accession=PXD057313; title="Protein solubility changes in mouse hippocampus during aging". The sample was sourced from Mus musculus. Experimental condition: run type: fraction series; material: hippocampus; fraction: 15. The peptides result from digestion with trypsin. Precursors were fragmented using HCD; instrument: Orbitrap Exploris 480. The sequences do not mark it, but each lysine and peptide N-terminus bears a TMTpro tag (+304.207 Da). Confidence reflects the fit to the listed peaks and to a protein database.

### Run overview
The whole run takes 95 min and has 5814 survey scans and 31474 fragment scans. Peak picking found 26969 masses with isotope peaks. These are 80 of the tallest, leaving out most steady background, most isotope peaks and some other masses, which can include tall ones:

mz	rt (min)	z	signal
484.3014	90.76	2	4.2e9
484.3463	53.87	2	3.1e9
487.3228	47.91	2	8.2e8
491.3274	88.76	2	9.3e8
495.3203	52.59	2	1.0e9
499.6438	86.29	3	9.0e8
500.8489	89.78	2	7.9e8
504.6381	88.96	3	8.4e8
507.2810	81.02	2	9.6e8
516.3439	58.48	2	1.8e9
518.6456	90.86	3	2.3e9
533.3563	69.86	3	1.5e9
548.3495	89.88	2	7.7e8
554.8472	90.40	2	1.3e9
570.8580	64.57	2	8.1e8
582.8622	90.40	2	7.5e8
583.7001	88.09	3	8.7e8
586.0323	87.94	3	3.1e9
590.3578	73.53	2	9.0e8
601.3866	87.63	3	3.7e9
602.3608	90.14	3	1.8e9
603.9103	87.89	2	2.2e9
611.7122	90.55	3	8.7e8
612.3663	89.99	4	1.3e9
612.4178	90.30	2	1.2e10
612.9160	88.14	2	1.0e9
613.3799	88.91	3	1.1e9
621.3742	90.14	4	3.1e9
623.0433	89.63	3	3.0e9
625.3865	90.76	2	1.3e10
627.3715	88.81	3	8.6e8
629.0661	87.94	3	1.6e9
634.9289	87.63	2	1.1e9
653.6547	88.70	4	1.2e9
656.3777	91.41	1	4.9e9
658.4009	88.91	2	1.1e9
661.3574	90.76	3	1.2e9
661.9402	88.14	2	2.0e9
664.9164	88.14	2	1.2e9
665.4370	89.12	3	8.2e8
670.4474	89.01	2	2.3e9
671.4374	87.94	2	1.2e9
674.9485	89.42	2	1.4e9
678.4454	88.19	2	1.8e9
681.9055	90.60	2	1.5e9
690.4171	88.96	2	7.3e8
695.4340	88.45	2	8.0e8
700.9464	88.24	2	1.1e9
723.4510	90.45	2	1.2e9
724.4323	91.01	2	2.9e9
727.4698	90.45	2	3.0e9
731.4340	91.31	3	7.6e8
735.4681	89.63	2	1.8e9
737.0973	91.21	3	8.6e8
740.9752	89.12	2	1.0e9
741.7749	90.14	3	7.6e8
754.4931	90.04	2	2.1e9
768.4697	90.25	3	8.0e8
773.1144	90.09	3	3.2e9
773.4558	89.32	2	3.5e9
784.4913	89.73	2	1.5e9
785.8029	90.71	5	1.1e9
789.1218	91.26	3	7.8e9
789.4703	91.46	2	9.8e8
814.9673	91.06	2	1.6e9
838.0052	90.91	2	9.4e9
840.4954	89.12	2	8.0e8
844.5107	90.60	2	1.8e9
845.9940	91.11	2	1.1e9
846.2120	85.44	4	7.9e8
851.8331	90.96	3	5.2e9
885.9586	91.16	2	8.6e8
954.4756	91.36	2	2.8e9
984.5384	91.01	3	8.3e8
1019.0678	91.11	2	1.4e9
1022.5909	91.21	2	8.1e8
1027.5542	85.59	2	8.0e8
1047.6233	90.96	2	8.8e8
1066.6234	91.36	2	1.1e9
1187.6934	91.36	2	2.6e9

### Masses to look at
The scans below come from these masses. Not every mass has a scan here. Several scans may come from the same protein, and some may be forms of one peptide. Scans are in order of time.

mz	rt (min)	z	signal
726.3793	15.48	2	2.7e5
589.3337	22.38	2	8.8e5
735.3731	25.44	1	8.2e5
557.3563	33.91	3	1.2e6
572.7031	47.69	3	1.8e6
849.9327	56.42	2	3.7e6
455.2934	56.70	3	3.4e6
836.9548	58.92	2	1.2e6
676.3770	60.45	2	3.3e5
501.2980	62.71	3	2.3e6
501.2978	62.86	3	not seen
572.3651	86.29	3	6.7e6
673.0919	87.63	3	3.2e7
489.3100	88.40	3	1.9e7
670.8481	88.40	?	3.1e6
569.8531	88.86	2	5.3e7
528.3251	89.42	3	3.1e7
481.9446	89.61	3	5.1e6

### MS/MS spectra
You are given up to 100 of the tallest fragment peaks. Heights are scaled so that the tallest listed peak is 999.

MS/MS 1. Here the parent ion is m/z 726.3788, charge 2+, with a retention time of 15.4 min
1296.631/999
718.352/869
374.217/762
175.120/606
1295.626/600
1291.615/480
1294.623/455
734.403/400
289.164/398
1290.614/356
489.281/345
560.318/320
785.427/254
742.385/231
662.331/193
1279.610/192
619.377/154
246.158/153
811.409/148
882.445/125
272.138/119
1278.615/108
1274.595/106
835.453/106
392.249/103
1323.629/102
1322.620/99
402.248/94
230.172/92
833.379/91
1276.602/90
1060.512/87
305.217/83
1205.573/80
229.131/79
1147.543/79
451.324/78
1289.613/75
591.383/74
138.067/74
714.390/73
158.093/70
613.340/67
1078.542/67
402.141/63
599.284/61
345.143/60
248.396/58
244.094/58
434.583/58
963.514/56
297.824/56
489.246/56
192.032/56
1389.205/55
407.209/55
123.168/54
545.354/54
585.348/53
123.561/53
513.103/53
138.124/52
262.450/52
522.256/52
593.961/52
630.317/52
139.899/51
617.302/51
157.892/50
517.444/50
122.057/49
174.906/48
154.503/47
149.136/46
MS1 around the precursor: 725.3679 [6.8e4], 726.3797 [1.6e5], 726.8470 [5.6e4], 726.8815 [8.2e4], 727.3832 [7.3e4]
First choice: SQVDTQDQAR
Estimated confidence: very strong
Other possibilities: n/a
From: Probable arginine--tRNA ligase, mitochondrial (Rars2, Q3U186)
Fragment matches: 175.120: y1, 246.158: y2, 374.217: y3, 489.246: y4, 617.302: y5, 718.352: y6, 833.379: y7, 1060.512: y9, 392.249: b1, 619.377: b3, 734.403: b4, 835.453: b5, 963.514: b6, 1078.542: b7, 158.093: y1-NH3, 229.131: y2-NH3, 591.383: a3, 345.143: internal DTQ, 305.217: whole tag

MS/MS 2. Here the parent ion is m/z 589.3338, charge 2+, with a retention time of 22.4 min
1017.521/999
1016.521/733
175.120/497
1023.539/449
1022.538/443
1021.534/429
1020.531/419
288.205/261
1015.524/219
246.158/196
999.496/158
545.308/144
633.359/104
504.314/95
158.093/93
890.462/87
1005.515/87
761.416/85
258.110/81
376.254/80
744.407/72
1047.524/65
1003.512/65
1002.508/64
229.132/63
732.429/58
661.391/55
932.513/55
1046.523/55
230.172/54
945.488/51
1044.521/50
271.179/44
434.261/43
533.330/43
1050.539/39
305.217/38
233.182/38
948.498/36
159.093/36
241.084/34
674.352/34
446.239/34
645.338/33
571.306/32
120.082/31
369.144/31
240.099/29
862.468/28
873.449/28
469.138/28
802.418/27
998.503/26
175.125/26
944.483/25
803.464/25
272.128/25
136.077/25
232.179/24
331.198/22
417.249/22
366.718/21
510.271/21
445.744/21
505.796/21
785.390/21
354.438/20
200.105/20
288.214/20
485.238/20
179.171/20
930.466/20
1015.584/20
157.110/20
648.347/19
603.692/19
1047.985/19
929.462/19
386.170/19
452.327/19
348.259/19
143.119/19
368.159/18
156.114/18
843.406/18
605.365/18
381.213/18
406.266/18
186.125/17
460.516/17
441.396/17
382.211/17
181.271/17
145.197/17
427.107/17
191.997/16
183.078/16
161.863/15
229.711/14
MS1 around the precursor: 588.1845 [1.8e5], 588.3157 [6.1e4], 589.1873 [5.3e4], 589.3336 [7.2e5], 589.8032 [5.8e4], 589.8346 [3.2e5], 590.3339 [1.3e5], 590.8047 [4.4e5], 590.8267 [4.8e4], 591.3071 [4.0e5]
First choice: AQEQELR
Estimated confidence: very strong
Other possibilities: n/a
From: Ubiquitin carboxyl-terminal hydrolase 54 (Usp54, Q8BL06)
Fragment matches: 175.120: y1, 288.205: y2, 417.249: y3, 545.308: y4, 674.352: y5, 802.418: y6, 376.254: b1, 504.314: b2, 633.359: b3, 761.416: b4, 890.462: b5, 157.110: y1-H2O, 158.093: y1-NH3, 271.179: y2-NH3, 785.390: y6-NH3, 348.259: a1, 605.365: a3, 862.468: a5, 368.159: internal QEQ-H2O, 386.170: internal QEQ, 305.217: whole tag

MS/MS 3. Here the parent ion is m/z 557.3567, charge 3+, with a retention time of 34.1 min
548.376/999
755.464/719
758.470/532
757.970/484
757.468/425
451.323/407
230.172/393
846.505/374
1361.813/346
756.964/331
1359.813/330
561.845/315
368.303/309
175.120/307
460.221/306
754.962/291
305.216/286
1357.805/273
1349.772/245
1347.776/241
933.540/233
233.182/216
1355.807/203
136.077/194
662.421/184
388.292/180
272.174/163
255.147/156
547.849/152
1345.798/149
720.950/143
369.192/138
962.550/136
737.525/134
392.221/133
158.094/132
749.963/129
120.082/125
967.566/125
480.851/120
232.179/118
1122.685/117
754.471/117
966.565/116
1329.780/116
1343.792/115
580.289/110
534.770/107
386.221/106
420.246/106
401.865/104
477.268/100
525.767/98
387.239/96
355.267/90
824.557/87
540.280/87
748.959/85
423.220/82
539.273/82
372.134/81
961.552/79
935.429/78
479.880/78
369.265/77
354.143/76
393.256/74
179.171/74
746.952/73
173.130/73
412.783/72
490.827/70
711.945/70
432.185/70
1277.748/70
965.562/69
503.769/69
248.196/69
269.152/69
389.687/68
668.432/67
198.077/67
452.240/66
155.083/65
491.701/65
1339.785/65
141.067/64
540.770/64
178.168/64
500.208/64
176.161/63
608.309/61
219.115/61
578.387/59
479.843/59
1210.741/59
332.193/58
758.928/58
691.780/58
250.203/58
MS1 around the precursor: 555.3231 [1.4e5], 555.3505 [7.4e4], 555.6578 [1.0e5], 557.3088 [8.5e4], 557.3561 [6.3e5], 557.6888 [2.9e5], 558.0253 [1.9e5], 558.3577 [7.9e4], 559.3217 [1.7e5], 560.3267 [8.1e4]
First choice: KSPSNPK
Estimated confidence: strong
Other possibilities: n/a
From: Transcriptional regulator QRICH1 (Qrich1, Q3UA37)
Fragment matches: 451.323: y1, 548.376: y2, 662.421: y3, 846.505: y5, 933.540: y6, 737.525: b1, 369.265: b1²⁺, 824.557: b2, 412.783: b2²⁺, 1122.685: b5, 561.845: b5²⁺, 305.216: whole tag

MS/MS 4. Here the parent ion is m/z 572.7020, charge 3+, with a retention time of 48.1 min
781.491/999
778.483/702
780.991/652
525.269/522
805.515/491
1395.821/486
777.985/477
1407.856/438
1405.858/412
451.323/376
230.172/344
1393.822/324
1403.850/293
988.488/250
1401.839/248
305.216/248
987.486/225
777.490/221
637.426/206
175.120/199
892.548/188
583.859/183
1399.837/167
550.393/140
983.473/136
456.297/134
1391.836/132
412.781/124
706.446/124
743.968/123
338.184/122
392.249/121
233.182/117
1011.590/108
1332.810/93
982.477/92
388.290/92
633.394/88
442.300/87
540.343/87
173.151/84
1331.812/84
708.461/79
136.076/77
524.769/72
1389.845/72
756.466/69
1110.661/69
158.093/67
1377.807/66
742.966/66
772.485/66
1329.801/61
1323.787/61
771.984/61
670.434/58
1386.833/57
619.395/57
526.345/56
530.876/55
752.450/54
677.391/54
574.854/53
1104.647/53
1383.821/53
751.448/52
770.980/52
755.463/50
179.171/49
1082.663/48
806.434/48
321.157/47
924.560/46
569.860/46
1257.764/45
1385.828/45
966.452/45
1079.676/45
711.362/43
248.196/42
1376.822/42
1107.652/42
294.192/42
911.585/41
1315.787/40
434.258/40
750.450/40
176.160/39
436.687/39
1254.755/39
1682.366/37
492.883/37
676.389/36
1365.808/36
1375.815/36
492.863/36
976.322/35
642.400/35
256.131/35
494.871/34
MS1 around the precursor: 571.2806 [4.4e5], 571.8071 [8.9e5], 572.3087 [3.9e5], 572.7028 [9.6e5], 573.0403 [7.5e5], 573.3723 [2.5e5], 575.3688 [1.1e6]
First choice: SKSPASVK
Estimated confidence: very strong
Other possibilities: n/a
From: a variant or close relative of Serine/threonine-protein kinase DCLK2 (Dclk2, Q6PGN3)
Fragment matches: 451.323: y1, 550.393: y2, 637.426: y3, 708.461: y4, 805.515: y5, 892.548: y6, 392.249: b1, 412.781: b2²⁺, 911.585: b3, 456.297: b3²⁺, 1079.676: b5, 540.343: b5²⁺, 583.859: b6²⁺, 633.394: b7²⁺, 574.854: b6-H2O²⁺, 305.216: whole tag

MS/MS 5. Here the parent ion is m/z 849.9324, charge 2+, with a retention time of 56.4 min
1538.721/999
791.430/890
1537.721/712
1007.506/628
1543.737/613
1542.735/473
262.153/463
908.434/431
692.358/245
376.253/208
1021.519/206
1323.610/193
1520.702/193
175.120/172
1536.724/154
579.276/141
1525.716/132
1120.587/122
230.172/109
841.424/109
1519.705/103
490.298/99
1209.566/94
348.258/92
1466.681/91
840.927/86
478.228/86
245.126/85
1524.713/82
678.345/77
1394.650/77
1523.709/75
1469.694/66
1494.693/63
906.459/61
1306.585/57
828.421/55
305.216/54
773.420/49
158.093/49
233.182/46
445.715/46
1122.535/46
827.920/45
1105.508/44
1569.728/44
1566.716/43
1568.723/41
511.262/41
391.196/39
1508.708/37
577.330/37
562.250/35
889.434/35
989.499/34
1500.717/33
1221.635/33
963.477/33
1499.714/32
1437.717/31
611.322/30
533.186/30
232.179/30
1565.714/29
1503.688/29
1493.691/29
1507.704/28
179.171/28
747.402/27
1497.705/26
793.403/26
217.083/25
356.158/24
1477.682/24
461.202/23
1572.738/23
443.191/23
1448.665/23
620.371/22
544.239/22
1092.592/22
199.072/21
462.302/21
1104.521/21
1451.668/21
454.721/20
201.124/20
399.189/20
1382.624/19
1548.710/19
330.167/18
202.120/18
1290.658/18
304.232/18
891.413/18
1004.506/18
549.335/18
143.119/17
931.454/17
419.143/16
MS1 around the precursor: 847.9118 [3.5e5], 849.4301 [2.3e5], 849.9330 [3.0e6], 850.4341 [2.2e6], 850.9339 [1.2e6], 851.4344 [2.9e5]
First choice: ANSDTDLVTSESR
Estimated confidence: very strong
Other possibilities: n/a
From: E3 ubiquitin-protein ligase HECW2 (Hecw2, Q6I6G8)
Fragment matches: 175.120: y1, 262.153: y2, 391.196: y3, 478.228: y4, 579.276: y5, 678.345: y6, 791.430: y7, 906.459: y8, 1007.506: y9, 1122.535: y10, 1209.566: y11, 1323.610: y12, 376.253: b1, 490.298: b2, 577.330: b3, 692.358: b4, 793.403: b5, 908.434: b6, 1021.519: b7, 1120.587: b8, 1221.635: b9, 1437.717: b11, 158.093: y1-NH3, 245.126: y2-NH3, 461.202: y4-NH3, 562.250: y5-NH3, 773.420: y7-H2O, 889.434: y8-NH3, 989.499: y9-H2O, 1104.521: y10-H2O, 1105.508: y10-NH3, 1306.585: y12-NH3, 891.413: b6-NH3, 1290.658: b10-H2O, 1507.704: b12-NH3, 348.258: a1, 462.302: a2, 549.335: a3, 1092.592: a8, 840.927: parent-H2O²⁺, 841.424: parent-NH3²⁺, 199.072: internal DT-H2O, 201.124: internal VT, 217.083: internal DT, 330.167: internal TDL, 419.143: internal SDTD, 305.216: whole tag, 1508.708: b12-NH3 M+1

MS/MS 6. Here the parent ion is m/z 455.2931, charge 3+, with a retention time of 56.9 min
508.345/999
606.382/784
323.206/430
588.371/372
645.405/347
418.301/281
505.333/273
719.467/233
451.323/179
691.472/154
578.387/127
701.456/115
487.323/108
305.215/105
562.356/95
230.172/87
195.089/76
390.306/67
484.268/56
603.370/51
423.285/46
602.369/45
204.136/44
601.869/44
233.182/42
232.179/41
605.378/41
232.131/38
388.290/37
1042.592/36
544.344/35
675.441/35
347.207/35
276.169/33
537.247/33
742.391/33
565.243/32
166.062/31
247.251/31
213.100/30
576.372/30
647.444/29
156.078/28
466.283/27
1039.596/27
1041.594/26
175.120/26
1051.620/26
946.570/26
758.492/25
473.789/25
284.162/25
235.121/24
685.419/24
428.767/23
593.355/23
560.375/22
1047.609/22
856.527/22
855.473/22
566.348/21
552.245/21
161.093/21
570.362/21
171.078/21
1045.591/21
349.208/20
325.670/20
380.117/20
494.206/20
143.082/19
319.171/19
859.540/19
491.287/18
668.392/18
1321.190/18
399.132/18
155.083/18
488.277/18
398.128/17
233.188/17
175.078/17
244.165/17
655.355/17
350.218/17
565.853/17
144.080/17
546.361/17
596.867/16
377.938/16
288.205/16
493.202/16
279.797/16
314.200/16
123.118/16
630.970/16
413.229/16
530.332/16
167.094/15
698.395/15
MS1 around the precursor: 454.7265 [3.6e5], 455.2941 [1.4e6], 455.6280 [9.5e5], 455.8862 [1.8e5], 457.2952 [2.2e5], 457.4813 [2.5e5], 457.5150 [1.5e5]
First choice: LSTIHGK
Estimated confidence: very strong
Other possibilities: n/a
From: Dedicator of cytokinesis protein 7 (Dock7, Q8R1A4)
Fragment matches: 451.323: y1, 508.345: y2, 645.405: y3, 323.206: y3²⁺, 758.492: y4, 859.540: y5, 946.570: y6, 473.789: y6²⁺, 418.301: b1, 505.333: b2, 606.382: b3, 719.467: b4, 856.527: b5, 428.767: b5²⁺, 487.323: b2-H2O, 588.371: b3-H2O, 701.456: b4-H2O, 390.306: a1, 578.387: a3, 691.472: a4, 167.094: internal HG-CO, 195.089: internal HG, 305.215: whole tag

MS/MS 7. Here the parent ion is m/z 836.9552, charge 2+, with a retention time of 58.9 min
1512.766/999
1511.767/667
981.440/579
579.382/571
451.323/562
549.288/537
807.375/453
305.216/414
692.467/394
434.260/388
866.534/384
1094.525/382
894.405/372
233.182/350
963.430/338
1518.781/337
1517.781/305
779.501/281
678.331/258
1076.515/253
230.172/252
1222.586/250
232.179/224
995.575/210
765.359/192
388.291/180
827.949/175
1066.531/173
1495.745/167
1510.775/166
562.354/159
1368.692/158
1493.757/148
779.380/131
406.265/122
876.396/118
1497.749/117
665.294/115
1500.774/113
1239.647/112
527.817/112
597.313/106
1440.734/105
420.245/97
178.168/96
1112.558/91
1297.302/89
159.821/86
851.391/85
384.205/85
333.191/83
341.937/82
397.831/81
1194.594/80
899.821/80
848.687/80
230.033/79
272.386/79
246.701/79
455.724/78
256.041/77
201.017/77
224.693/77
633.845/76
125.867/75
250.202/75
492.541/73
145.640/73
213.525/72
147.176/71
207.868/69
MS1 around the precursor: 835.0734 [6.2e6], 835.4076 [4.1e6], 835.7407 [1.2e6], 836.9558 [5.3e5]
First choice: EDEESSIQK
Estimated confidence: very strong
Other possibilities: n/a
From: Chromodomain-helicase-DNA-binding protein 8 (Chd8, Q09XV5)
Fragment matches: 451.323: y1, 579.382: y2, 692.467: y3, 779.501: y4, 866.534: y5, 995.575: y6, 1239.647: y8, 434.260: b1, 549.288: b2, 678.331: b3, 807.375: b4, 894.405: b5, 981.440: b6, 1094.525: b7, 1222.586: b8, 562.354: y2-NH3, 876.396: b5-H2O, 963.430: b6-H2O, 1076.515: b7-H2O, 406.265: a1, 779.380: a4, 1066.531: a7, 1194.594: a8, 827.949: parent-H2O²⁺, 305.216: whole tag

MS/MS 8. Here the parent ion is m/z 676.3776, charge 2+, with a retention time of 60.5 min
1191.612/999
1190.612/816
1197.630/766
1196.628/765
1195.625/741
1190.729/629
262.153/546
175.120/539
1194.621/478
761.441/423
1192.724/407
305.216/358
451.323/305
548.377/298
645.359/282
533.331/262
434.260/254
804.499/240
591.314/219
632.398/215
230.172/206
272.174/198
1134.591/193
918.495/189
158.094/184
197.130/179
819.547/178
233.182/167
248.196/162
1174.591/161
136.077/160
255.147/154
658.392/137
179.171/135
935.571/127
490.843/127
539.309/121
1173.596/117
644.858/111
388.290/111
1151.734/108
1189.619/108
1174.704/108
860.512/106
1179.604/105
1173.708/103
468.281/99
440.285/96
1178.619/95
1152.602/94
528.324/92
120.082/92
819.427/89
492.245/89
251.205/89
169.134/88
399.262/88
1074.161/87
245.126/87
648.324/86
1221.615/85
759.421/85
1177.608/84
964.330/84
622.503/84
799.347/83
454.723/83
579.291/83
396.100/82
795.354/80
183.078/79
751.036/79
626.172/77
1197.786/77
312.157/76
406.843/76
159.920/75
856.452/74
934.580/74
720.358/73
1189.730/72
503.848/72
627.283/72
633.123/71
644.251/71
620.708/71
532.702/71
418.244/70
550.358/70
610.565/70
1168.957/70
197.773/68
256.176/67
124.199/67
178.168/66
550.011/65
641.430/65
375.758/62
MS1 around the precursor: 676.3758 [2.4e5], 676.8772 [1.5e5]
First choice: EVVEVTESR
Estimated confidence: very strong
Other possibilities: n/a
From: Ubiquitin carboxyl-terminal hydrolase BAP1 (Bap1, Q99PU7)
Fragment matches: 175.120: y1, 262.153: y2, 492.245: y4, 591.314: y5, 720.358: y6, 819.427: y7, 918.495: y8, 434.260: b1, 533.331: b2, 632.398: b3, 761.441: b4, 860.512: b5, 158.094: y1-NH3, 245.126: y2-NH3, 305.216: whole tag

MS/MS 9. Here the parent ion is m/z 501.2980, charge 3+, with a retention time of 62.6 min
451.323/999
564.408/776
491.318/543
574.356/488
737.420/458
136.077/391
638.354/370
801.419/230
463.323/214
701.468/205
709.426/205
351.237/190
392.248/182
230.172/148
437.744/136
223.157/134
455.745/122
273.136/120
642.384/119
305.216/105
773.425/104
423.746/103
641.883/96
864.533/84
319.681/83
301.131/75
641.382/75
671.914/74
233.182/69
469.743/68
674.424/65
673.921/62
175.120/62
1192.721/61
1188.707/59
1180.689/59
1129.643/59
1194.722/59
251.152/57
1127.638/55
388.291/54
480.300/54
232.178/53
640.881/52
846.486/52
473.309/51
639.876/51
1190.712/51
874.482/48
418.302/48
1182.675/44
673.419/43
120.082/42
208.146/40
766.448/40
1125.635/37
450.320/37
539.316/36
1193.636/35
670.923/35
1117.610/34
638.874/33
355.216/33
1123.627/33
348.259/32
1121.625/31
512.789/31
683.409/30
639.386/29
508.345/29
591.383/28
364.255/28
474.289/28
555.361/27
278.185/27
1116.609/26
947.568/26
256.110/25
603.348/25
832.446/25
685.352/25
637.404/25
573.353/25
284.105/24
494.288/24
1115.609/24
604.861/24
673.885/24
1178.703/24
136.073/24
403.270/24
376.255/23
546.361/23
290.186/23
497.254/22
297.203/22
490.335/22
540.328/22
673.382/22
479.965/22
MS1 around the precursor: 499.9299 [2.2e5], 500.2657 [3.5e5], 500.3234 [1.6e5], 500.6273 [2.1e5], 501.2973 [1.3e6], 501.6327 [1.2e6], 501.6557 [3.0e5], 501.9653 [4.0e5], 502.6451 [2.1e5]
First choice: SVM(+15.99)YHIK
Estimated confidence: very strong
Other possibilities: n/a
From: Astrotactin-1 (Astn1, Q61137)
Fragment matches: 451.323: y1, 564.408: y2, 701.468: y3, 351.237: y3²⁺, 864.533: y4, 392.248: b1, 491.318: b2, 638.354: b3, 801.419: b4, 469.743: b5²⁺, 947.568: y5-CH4SO, 473.309: b2-H2O, 574.356: b3-CH4SO, 737.420: b4-CH4SO, 874.482: b5-CH4SO, 364.255: a1, 463.323: a2, 773.425: a4, 479.965: parent-CH4SO³⁺, 223.157: internal HI-CO, 251.152: internal HI, 273.136: internal YH-CO, 301.131: internal YH, 136.077: imm. Y, 305.216: whole tag

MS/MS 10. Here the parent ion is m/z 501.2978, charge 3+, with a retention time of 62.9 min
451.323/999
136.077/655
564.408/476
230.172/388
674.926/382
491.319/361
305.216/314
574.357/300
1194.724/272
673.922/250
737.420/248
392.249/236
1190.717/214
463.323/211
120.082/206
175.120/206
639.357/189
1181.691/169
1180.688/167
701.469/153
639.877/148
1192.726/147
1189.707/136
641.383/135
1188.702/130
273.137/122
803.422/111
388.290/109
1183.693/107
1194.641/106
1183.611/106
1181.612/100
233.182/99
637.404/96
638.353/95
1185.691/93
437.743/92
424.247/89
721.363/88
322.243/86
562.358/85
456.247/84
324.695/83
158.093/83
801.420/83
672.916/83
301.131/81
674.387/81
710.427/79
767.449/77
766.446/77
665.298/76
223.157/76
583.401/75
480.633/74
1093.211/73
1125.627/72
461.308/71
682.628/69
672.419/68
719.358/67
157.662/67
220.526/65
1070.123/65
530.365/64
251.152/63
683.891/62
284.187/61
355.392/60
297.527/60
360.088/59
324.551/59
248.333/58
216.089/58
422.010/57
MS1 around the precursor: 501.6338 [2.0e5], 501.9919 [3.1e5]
The same precursor as scan 9 and at about the same time. Shared peaks include that scan's b1, b2, b3, b4, y1, y2 and y3.
First choice: SVM(+15.99)YHIK
Estimated confidence: very strong
Other possibilities: n/a
From: Astrotactin-1 (Astn1, Q61137)
Fragment matches: 451.323: y1, 564.408: y2, 701.469: y3, 392.249: b1, 491.319: b2, 638.353: b3, 801.420: b4, 574.357: b3-CH4SO, 737.420: b4-CH4SO, 463.323: a2, 136.077: imm. Y, 305.216: whole tag

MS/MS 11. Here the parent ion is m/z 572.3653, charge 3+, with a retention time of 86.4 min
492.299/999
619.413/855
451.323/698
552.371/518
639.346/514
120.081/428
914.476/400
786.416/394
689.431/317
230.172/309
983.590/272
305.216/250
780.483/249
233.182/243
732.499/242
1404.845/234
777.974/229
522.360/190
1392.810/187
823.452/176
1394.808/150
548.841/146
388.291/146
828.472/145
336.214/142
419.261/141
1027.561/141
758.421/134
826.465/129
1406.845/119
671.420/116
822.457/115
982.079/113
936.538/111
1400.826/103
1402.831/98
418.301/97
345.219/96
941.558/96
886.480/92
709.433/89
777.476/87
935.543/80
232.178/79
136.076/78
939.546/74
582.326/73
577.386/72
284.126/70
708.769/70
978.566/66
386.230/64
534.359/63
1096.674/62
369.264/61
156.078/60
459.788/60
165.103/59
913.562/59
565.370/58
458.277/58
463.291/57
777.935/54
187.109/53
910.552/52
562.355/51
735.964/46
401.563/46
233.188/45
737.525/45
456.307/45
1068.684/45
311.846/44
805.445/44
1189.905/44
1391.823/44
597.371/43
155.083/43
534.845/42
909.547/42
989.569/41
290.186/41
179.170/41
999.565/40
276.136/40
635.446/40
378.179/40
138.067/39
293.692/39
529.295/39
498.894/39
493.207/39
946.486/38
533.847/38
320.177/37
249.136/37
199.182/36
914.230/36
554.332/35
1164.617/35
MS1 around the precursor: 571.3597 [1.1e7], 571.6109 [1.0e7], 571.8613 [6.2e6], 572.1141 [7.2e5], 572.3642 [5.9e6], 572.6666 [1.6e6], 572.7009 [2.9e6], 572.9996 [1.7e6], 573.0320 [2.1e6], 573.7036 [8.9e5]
First choice: KMDIPAK
Estimated confidence: strong
Other possibilities: n/a
From: RNA-binding protein Ro60 (RO60, O08848)
Fragment matches: 451.323: y1, 522.360: y2, 619.413: y3, 732.499: y4, 978.566: y6, 737.525: b1, 369.264: b1²⁺, 983.590: b3, 492.299: b3²⁺, 1096.674: b4, 548.841: b4²⁺, 597.371: b5²⁺, 1068.684: a4, 305.216: whole tag

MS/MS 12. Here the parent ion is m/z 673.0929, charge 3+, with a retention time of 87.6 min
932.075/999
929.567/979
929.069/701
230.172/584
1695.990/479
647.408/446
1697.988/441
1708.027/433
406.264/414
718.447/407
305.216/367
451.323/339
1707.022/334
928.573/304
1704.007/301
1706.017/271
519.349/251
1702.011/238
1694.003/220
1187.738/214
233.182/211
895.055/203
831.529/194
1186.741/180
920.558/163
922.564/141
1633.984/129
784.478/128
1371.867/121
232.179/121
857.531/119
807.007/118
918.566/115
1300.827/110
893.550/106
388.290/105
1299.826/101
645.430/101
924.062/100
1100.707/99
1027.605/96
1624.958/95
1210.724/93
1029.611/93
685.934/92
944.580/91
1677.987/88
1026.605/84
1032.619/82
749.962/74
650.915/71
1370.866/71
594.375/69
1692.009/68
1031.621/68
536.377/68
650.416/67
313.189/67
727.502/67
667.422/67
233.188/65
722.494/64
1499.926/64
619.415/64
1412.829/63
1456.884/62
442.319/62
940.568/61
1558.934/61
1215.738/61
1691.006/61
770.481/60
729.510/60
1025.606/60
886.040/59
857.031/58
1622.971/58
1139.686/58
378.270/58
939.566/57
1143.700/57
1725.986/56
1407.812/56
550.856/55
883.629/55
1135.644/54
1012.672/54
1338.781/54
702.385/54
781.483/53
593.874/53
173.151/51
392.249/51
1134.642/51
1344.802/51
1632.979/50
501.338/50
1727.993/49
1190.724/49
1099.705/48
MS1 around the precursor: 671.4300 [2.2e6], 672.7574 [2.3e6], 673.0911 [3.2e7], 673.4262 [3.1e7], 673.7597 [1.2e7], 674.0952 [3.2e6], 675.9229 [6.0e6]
First choice: TLQALSSEKK
Estimated confidence: very strong
Other possibilities: n/a
From: Serine/threonine-protein kinase DCLK2 (Dclk2, Q6PGN3)
Fragment matches: 451.323: y1, 883.629: y2, 442.319: y2²⁺, 1012.672: y3, 1099.705: y4, 1186.741: y5, 593.874: y5²⁺, 1299.826: y6, 650.416: y6²⁺, 1370.866: y7, 685.934: y7²⁺, 749.962: y8²⁺, 406.264: b1, 519.349: b2, 647.408: b3, 718.447: b4, 831.529: b5, 918.566: b6, 1134.642: b8, 501.338: b2-H2O, 378.270: a1, 619.415: a3, 667.422: parent-NH3³⁺, 313.189: internal LQA, 305.216: whole tag, 594.375: y5²⁺ M+1, 650.915: y6²⁺ M+1, 1135.644: b8 M+1, 1187.738: y5 M+1, 1300.827: y6 M+1

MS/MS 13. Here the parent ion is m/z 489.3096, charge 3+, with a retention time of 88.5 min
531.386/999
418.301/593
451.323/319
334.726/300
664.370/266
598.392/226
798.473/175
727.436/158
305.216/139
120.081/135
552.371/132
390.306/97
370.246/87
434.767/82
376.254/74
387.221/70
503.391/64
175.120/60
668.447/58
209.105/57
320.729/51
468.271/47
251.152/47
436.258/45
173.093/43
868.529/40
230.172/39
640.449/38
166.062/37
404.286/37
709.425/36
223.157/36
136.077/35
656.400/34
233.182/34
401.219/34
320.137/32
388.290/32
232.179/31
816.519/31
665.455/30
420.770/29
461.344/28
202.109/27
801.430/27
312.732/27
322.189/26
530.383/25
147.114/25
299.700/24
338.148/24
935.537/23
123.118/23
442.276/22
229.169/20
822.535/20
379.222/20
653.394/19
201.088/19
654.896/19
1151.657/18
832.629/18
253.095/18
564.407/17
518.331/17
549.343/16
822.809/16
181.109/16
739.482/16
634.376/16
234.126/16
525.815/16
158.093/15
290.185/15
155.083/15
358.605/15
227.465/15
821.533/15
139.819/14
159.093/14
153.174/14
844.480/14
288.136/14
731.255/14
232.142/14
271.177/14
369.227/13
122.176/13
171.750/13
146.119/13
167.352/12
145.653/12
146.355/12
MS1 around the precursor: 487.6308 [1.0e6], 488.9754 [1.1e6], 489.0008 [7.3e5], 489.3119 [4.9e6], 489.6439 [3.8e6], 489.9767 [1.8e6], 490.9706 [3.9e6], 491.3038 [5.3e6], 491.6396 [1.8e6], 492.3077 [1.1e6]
First choice: LLHAEFK
Estimated confidence: very strong
Other possibilities: n/a
From: S phase cyclin A-associated protein in the ER (Scaper, F8VQ70)
Fragment matches: 451.323: y1, 598.392: y2, 299.700: y2²⁺, 727.436: y3, 798.473: y4, 935.537: y5, 468.271: y5²⁺, 418.301: b1, 531.386: b2, 668.447: b3, 334.726: b3²⁺, 739.482: b4, 370.246: b4²⁺, 868.529: b5, 434.767: b5²⁺, 709.425: y3-H2O, 390.306: a1, 503.391: a2, 640.449: a3, 173.093: internal AE-CO, 181.109: internal HA-CO, 201.088: internal AE, 209.105: internal HA, 223.157: internal LH-CO, 251.152: internal LH, 320.137: internal HAE-H2O, 322.189: internal LHA, 338.148: internal HAE, 120.081: imm. F, 305.216: whole tag

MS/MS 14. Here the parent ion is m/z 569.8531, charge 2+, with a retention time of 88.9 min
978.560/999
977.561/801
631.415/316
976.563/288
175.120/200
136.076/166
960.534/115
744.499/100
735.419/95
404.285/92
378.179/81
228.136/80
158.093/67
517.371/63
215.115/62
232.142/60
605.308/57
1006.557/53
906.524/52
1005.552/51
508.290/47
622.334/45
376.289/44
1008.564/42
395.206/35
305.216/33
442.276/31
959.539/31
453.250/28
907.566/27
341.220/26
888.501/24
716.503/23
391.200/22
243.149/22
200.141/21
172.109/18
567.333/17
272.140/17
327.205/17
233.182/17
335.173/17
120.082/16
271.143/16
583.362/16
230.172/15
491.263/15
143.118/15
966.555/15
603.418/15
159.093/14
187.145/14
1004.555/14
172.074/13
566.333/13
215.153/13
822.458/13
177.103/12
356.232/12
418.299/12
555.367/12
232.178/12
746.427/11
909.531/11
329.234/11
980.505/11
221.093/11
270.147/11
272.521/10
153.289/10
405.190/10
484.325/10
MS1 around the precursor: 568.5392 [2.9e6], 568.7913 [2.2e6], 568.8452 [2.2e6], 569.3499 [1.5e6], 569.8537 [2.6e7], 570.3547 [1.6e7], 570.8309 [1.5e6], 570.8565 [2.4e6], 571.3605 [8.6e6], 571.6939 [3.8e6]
First choice: VLNIYGR
Estimated confidence: very strong
Other possibilities: n/a
From: Unconventional myosin-Id (Myo1d, Q5SYD0)
Fragment matches: 175.120: y1, 232.142: y2, 395.206: y3, 508.290: y4, 622.334: y5, 735.419: y6, 404.285: b1, 517.371: b2, 631.415: b3, 744.499: b4, 907.566: b5, 158.093: y1-NH3, 215.115: y2-NH3, 378.179: y3-NH3, 491.263: y4-NH3, 605.308: y5-NH3, 376.289: a1, 603.418: a3, 716.503: a4, 341.220: internal LNI, 391.200: internal NIY, 136.076: imm. Y, 305.216: whole tag

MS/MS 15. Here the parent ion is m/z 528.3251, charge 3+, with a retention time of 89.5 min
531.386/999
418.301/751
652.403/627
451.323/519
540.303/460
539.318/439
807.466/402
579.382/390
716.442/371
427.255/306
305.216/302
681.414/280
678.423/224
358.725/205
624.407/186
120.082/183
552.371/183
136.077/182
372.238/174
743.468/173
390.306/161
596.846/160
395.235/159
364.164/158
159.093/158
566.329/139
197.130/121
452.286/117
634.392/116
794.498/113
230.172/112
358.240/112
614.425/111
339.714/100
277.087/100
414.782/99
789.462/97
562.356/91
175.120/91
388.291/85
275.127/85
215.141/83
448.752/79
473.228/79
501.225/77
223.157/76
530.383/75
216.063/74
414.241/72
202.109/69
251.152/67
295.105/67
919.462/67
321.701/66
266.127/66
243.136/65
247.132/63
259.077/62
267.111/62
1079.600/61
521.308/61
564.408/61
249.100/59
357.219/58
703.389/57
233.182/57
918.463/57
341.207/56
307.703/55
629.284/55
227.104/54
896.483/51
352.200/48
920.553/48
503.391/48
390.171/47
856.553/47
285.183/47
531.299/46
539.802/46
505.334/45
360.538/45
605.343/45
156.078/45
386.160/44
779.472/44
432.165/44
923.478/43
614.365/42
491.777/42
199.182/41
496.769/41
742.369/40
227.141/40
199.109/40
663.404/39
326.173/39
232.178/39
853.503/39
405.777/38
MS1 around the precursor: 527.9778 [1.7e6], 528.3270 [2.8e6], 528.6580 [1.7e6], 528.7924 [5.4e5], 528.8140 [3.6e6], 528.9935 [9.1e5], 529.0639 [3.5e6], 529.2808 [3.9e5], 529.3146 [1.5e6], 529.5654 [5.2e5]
First choice: FSIHIETK
Estimated confidence: very strong
Other possibilities: n/a
From: Cytoplasmic phosphatidylinositol transfer protein 1 (Pitpnc1, Q8K4R4)
Fragment matches: 451.323: y1, 552.371: y2, 681.414: y3, 341.207: y3²⁺, 794.498: y4, 452.286: b1, 539.318: b2, 652.403: b3, 789.462: b4, 395.235: b4²⁺, 663.404: y3-H2O, 521.308: b2-H2O, 634.392: b3-H2O, 624.407: a3, 120.082: imm. F, 305.216: whole tag

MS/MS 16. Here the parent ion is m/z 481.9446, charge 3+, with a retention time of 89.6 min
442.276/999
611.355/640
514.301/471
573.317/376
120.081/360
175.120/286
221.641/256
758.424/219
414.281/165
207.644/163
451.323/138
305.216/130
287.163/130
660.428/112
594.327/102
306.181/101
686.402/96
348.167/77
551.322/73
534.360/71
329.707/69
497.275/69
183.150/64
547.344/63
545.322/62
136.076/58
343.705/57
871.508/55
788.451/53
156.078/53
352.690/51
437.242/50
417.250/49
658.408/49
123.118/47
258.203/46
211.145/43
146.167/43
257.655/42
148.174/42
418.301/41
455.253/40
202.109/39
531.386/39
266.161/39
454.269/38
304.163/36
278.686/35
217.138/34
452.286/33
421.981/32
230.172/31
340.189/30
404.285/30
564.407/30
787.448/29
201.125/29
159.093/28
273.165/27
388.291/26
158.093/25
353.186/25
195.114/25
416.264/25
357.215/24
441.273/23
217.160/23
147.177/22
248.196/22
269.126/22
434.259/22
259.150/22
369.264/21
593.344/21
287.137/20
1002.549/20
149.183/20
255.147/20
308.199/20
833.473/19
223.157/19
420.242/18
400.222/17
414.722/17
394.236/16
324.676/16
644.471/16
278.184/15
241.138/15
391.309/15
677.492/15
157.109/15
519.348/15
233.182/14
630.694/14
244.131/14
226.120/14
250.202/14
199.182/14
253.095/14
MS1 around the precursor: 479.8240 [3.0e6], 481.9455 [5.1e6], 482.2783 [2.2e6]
First choice: HMLFPPLER
Estimated confidence: very strong
Other possibilities: n/a
From: Probable G-protein coupled receptor 162 (Gpr162, Q3UN16)
Fragment matches: 175.120: y1, 304.163: y2, 417.250: y3, 514.301: y4, 257.655: y4²⁺, 611.355: y5, 306.181: y5²⁺, 758.424: y6, 871.508: y7, 1002.549: y8, 442.276: b1, 221.641: b1²⁺, 573.317: b2, 287.163: b2²⁺, 686.402: b3, 343.705: b3²⁺, 833.473: b4, 157.109: y1-H2O, 158.093: y1-NH3, 287.137: y2-NH3, 400.222: y3-NH3, 497.275: y4-NH3, 593.344: y5-H2O, 594.327: y5-NH3, 414.281: a1, 545.322: a2, 658.408: a3, 183.150: internal PL-CO, 195.114: internal PP, 211.145: internal PL, 308.199: internal PPL, 340.189: internal PLE, 437.242: internal PPLE, 120.081: imm. F, 305.216: whole tag

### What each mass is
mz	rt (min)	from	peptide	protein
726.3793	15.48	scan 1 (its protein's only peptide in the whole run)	SQVDTQDQAR	Rars2 (rests on one peptide)
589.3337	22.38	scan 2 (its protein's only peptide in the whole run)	AQEQELR	Usp54 (rests on one peptide)
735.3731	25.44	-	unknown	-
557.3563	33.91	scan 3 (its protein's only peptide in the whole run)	KSPSNPK	Qrich1 (rests on one peptide)
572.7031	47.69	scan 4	SKSPASVK	a variant or close relative of Dclk2
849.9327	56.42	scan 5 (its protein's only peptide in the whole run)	ANSDTDLVTSESR	Hecw2 (rests on one peptide)
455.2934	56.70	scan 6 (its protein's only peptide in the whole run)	LSTIHGK	Dock7 (rests on one peptide)
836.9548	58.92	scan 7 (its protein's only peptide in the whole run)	EDEESSIQK	Chd8 (rests on one peptide)
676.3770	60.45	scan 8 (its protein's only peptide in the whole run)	EVVEVTESR	Bap1 (rests on one peptide)
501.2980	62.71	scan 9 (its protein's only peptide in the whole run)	SVM(+15.99)YHIK	Astn1 (rests on one peptide)
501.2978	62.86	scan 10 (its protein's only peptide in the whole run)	SVM(+15.99)YHIK	Astn1 (rests on one peptide)
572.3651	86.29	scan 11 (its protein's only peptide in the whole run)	KMDIPAK	RO60 (rests on one peptide)
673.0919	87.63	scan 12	TLQALSSEKK	Dclk2
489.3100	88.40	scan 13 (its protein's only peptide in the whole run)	LLHAEFK	Scaper (rests on one peptide)
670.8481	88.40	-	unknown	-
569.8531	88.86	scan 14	VLNIYGR	Myo1d
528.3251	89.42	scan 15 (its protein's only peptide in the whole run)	FSIHIETK	Pitpnc1 (rests on one peptide)
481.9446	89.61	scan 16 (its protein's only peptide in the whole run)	HMLFPPLER	Gpr162 (rests on one peptide)

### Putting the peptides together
- Scans 4 and 12: 2 peptides of Serine/threonine-protein kinase DCLK2 (Dclk2, Q6PGN3) or of its close relatives.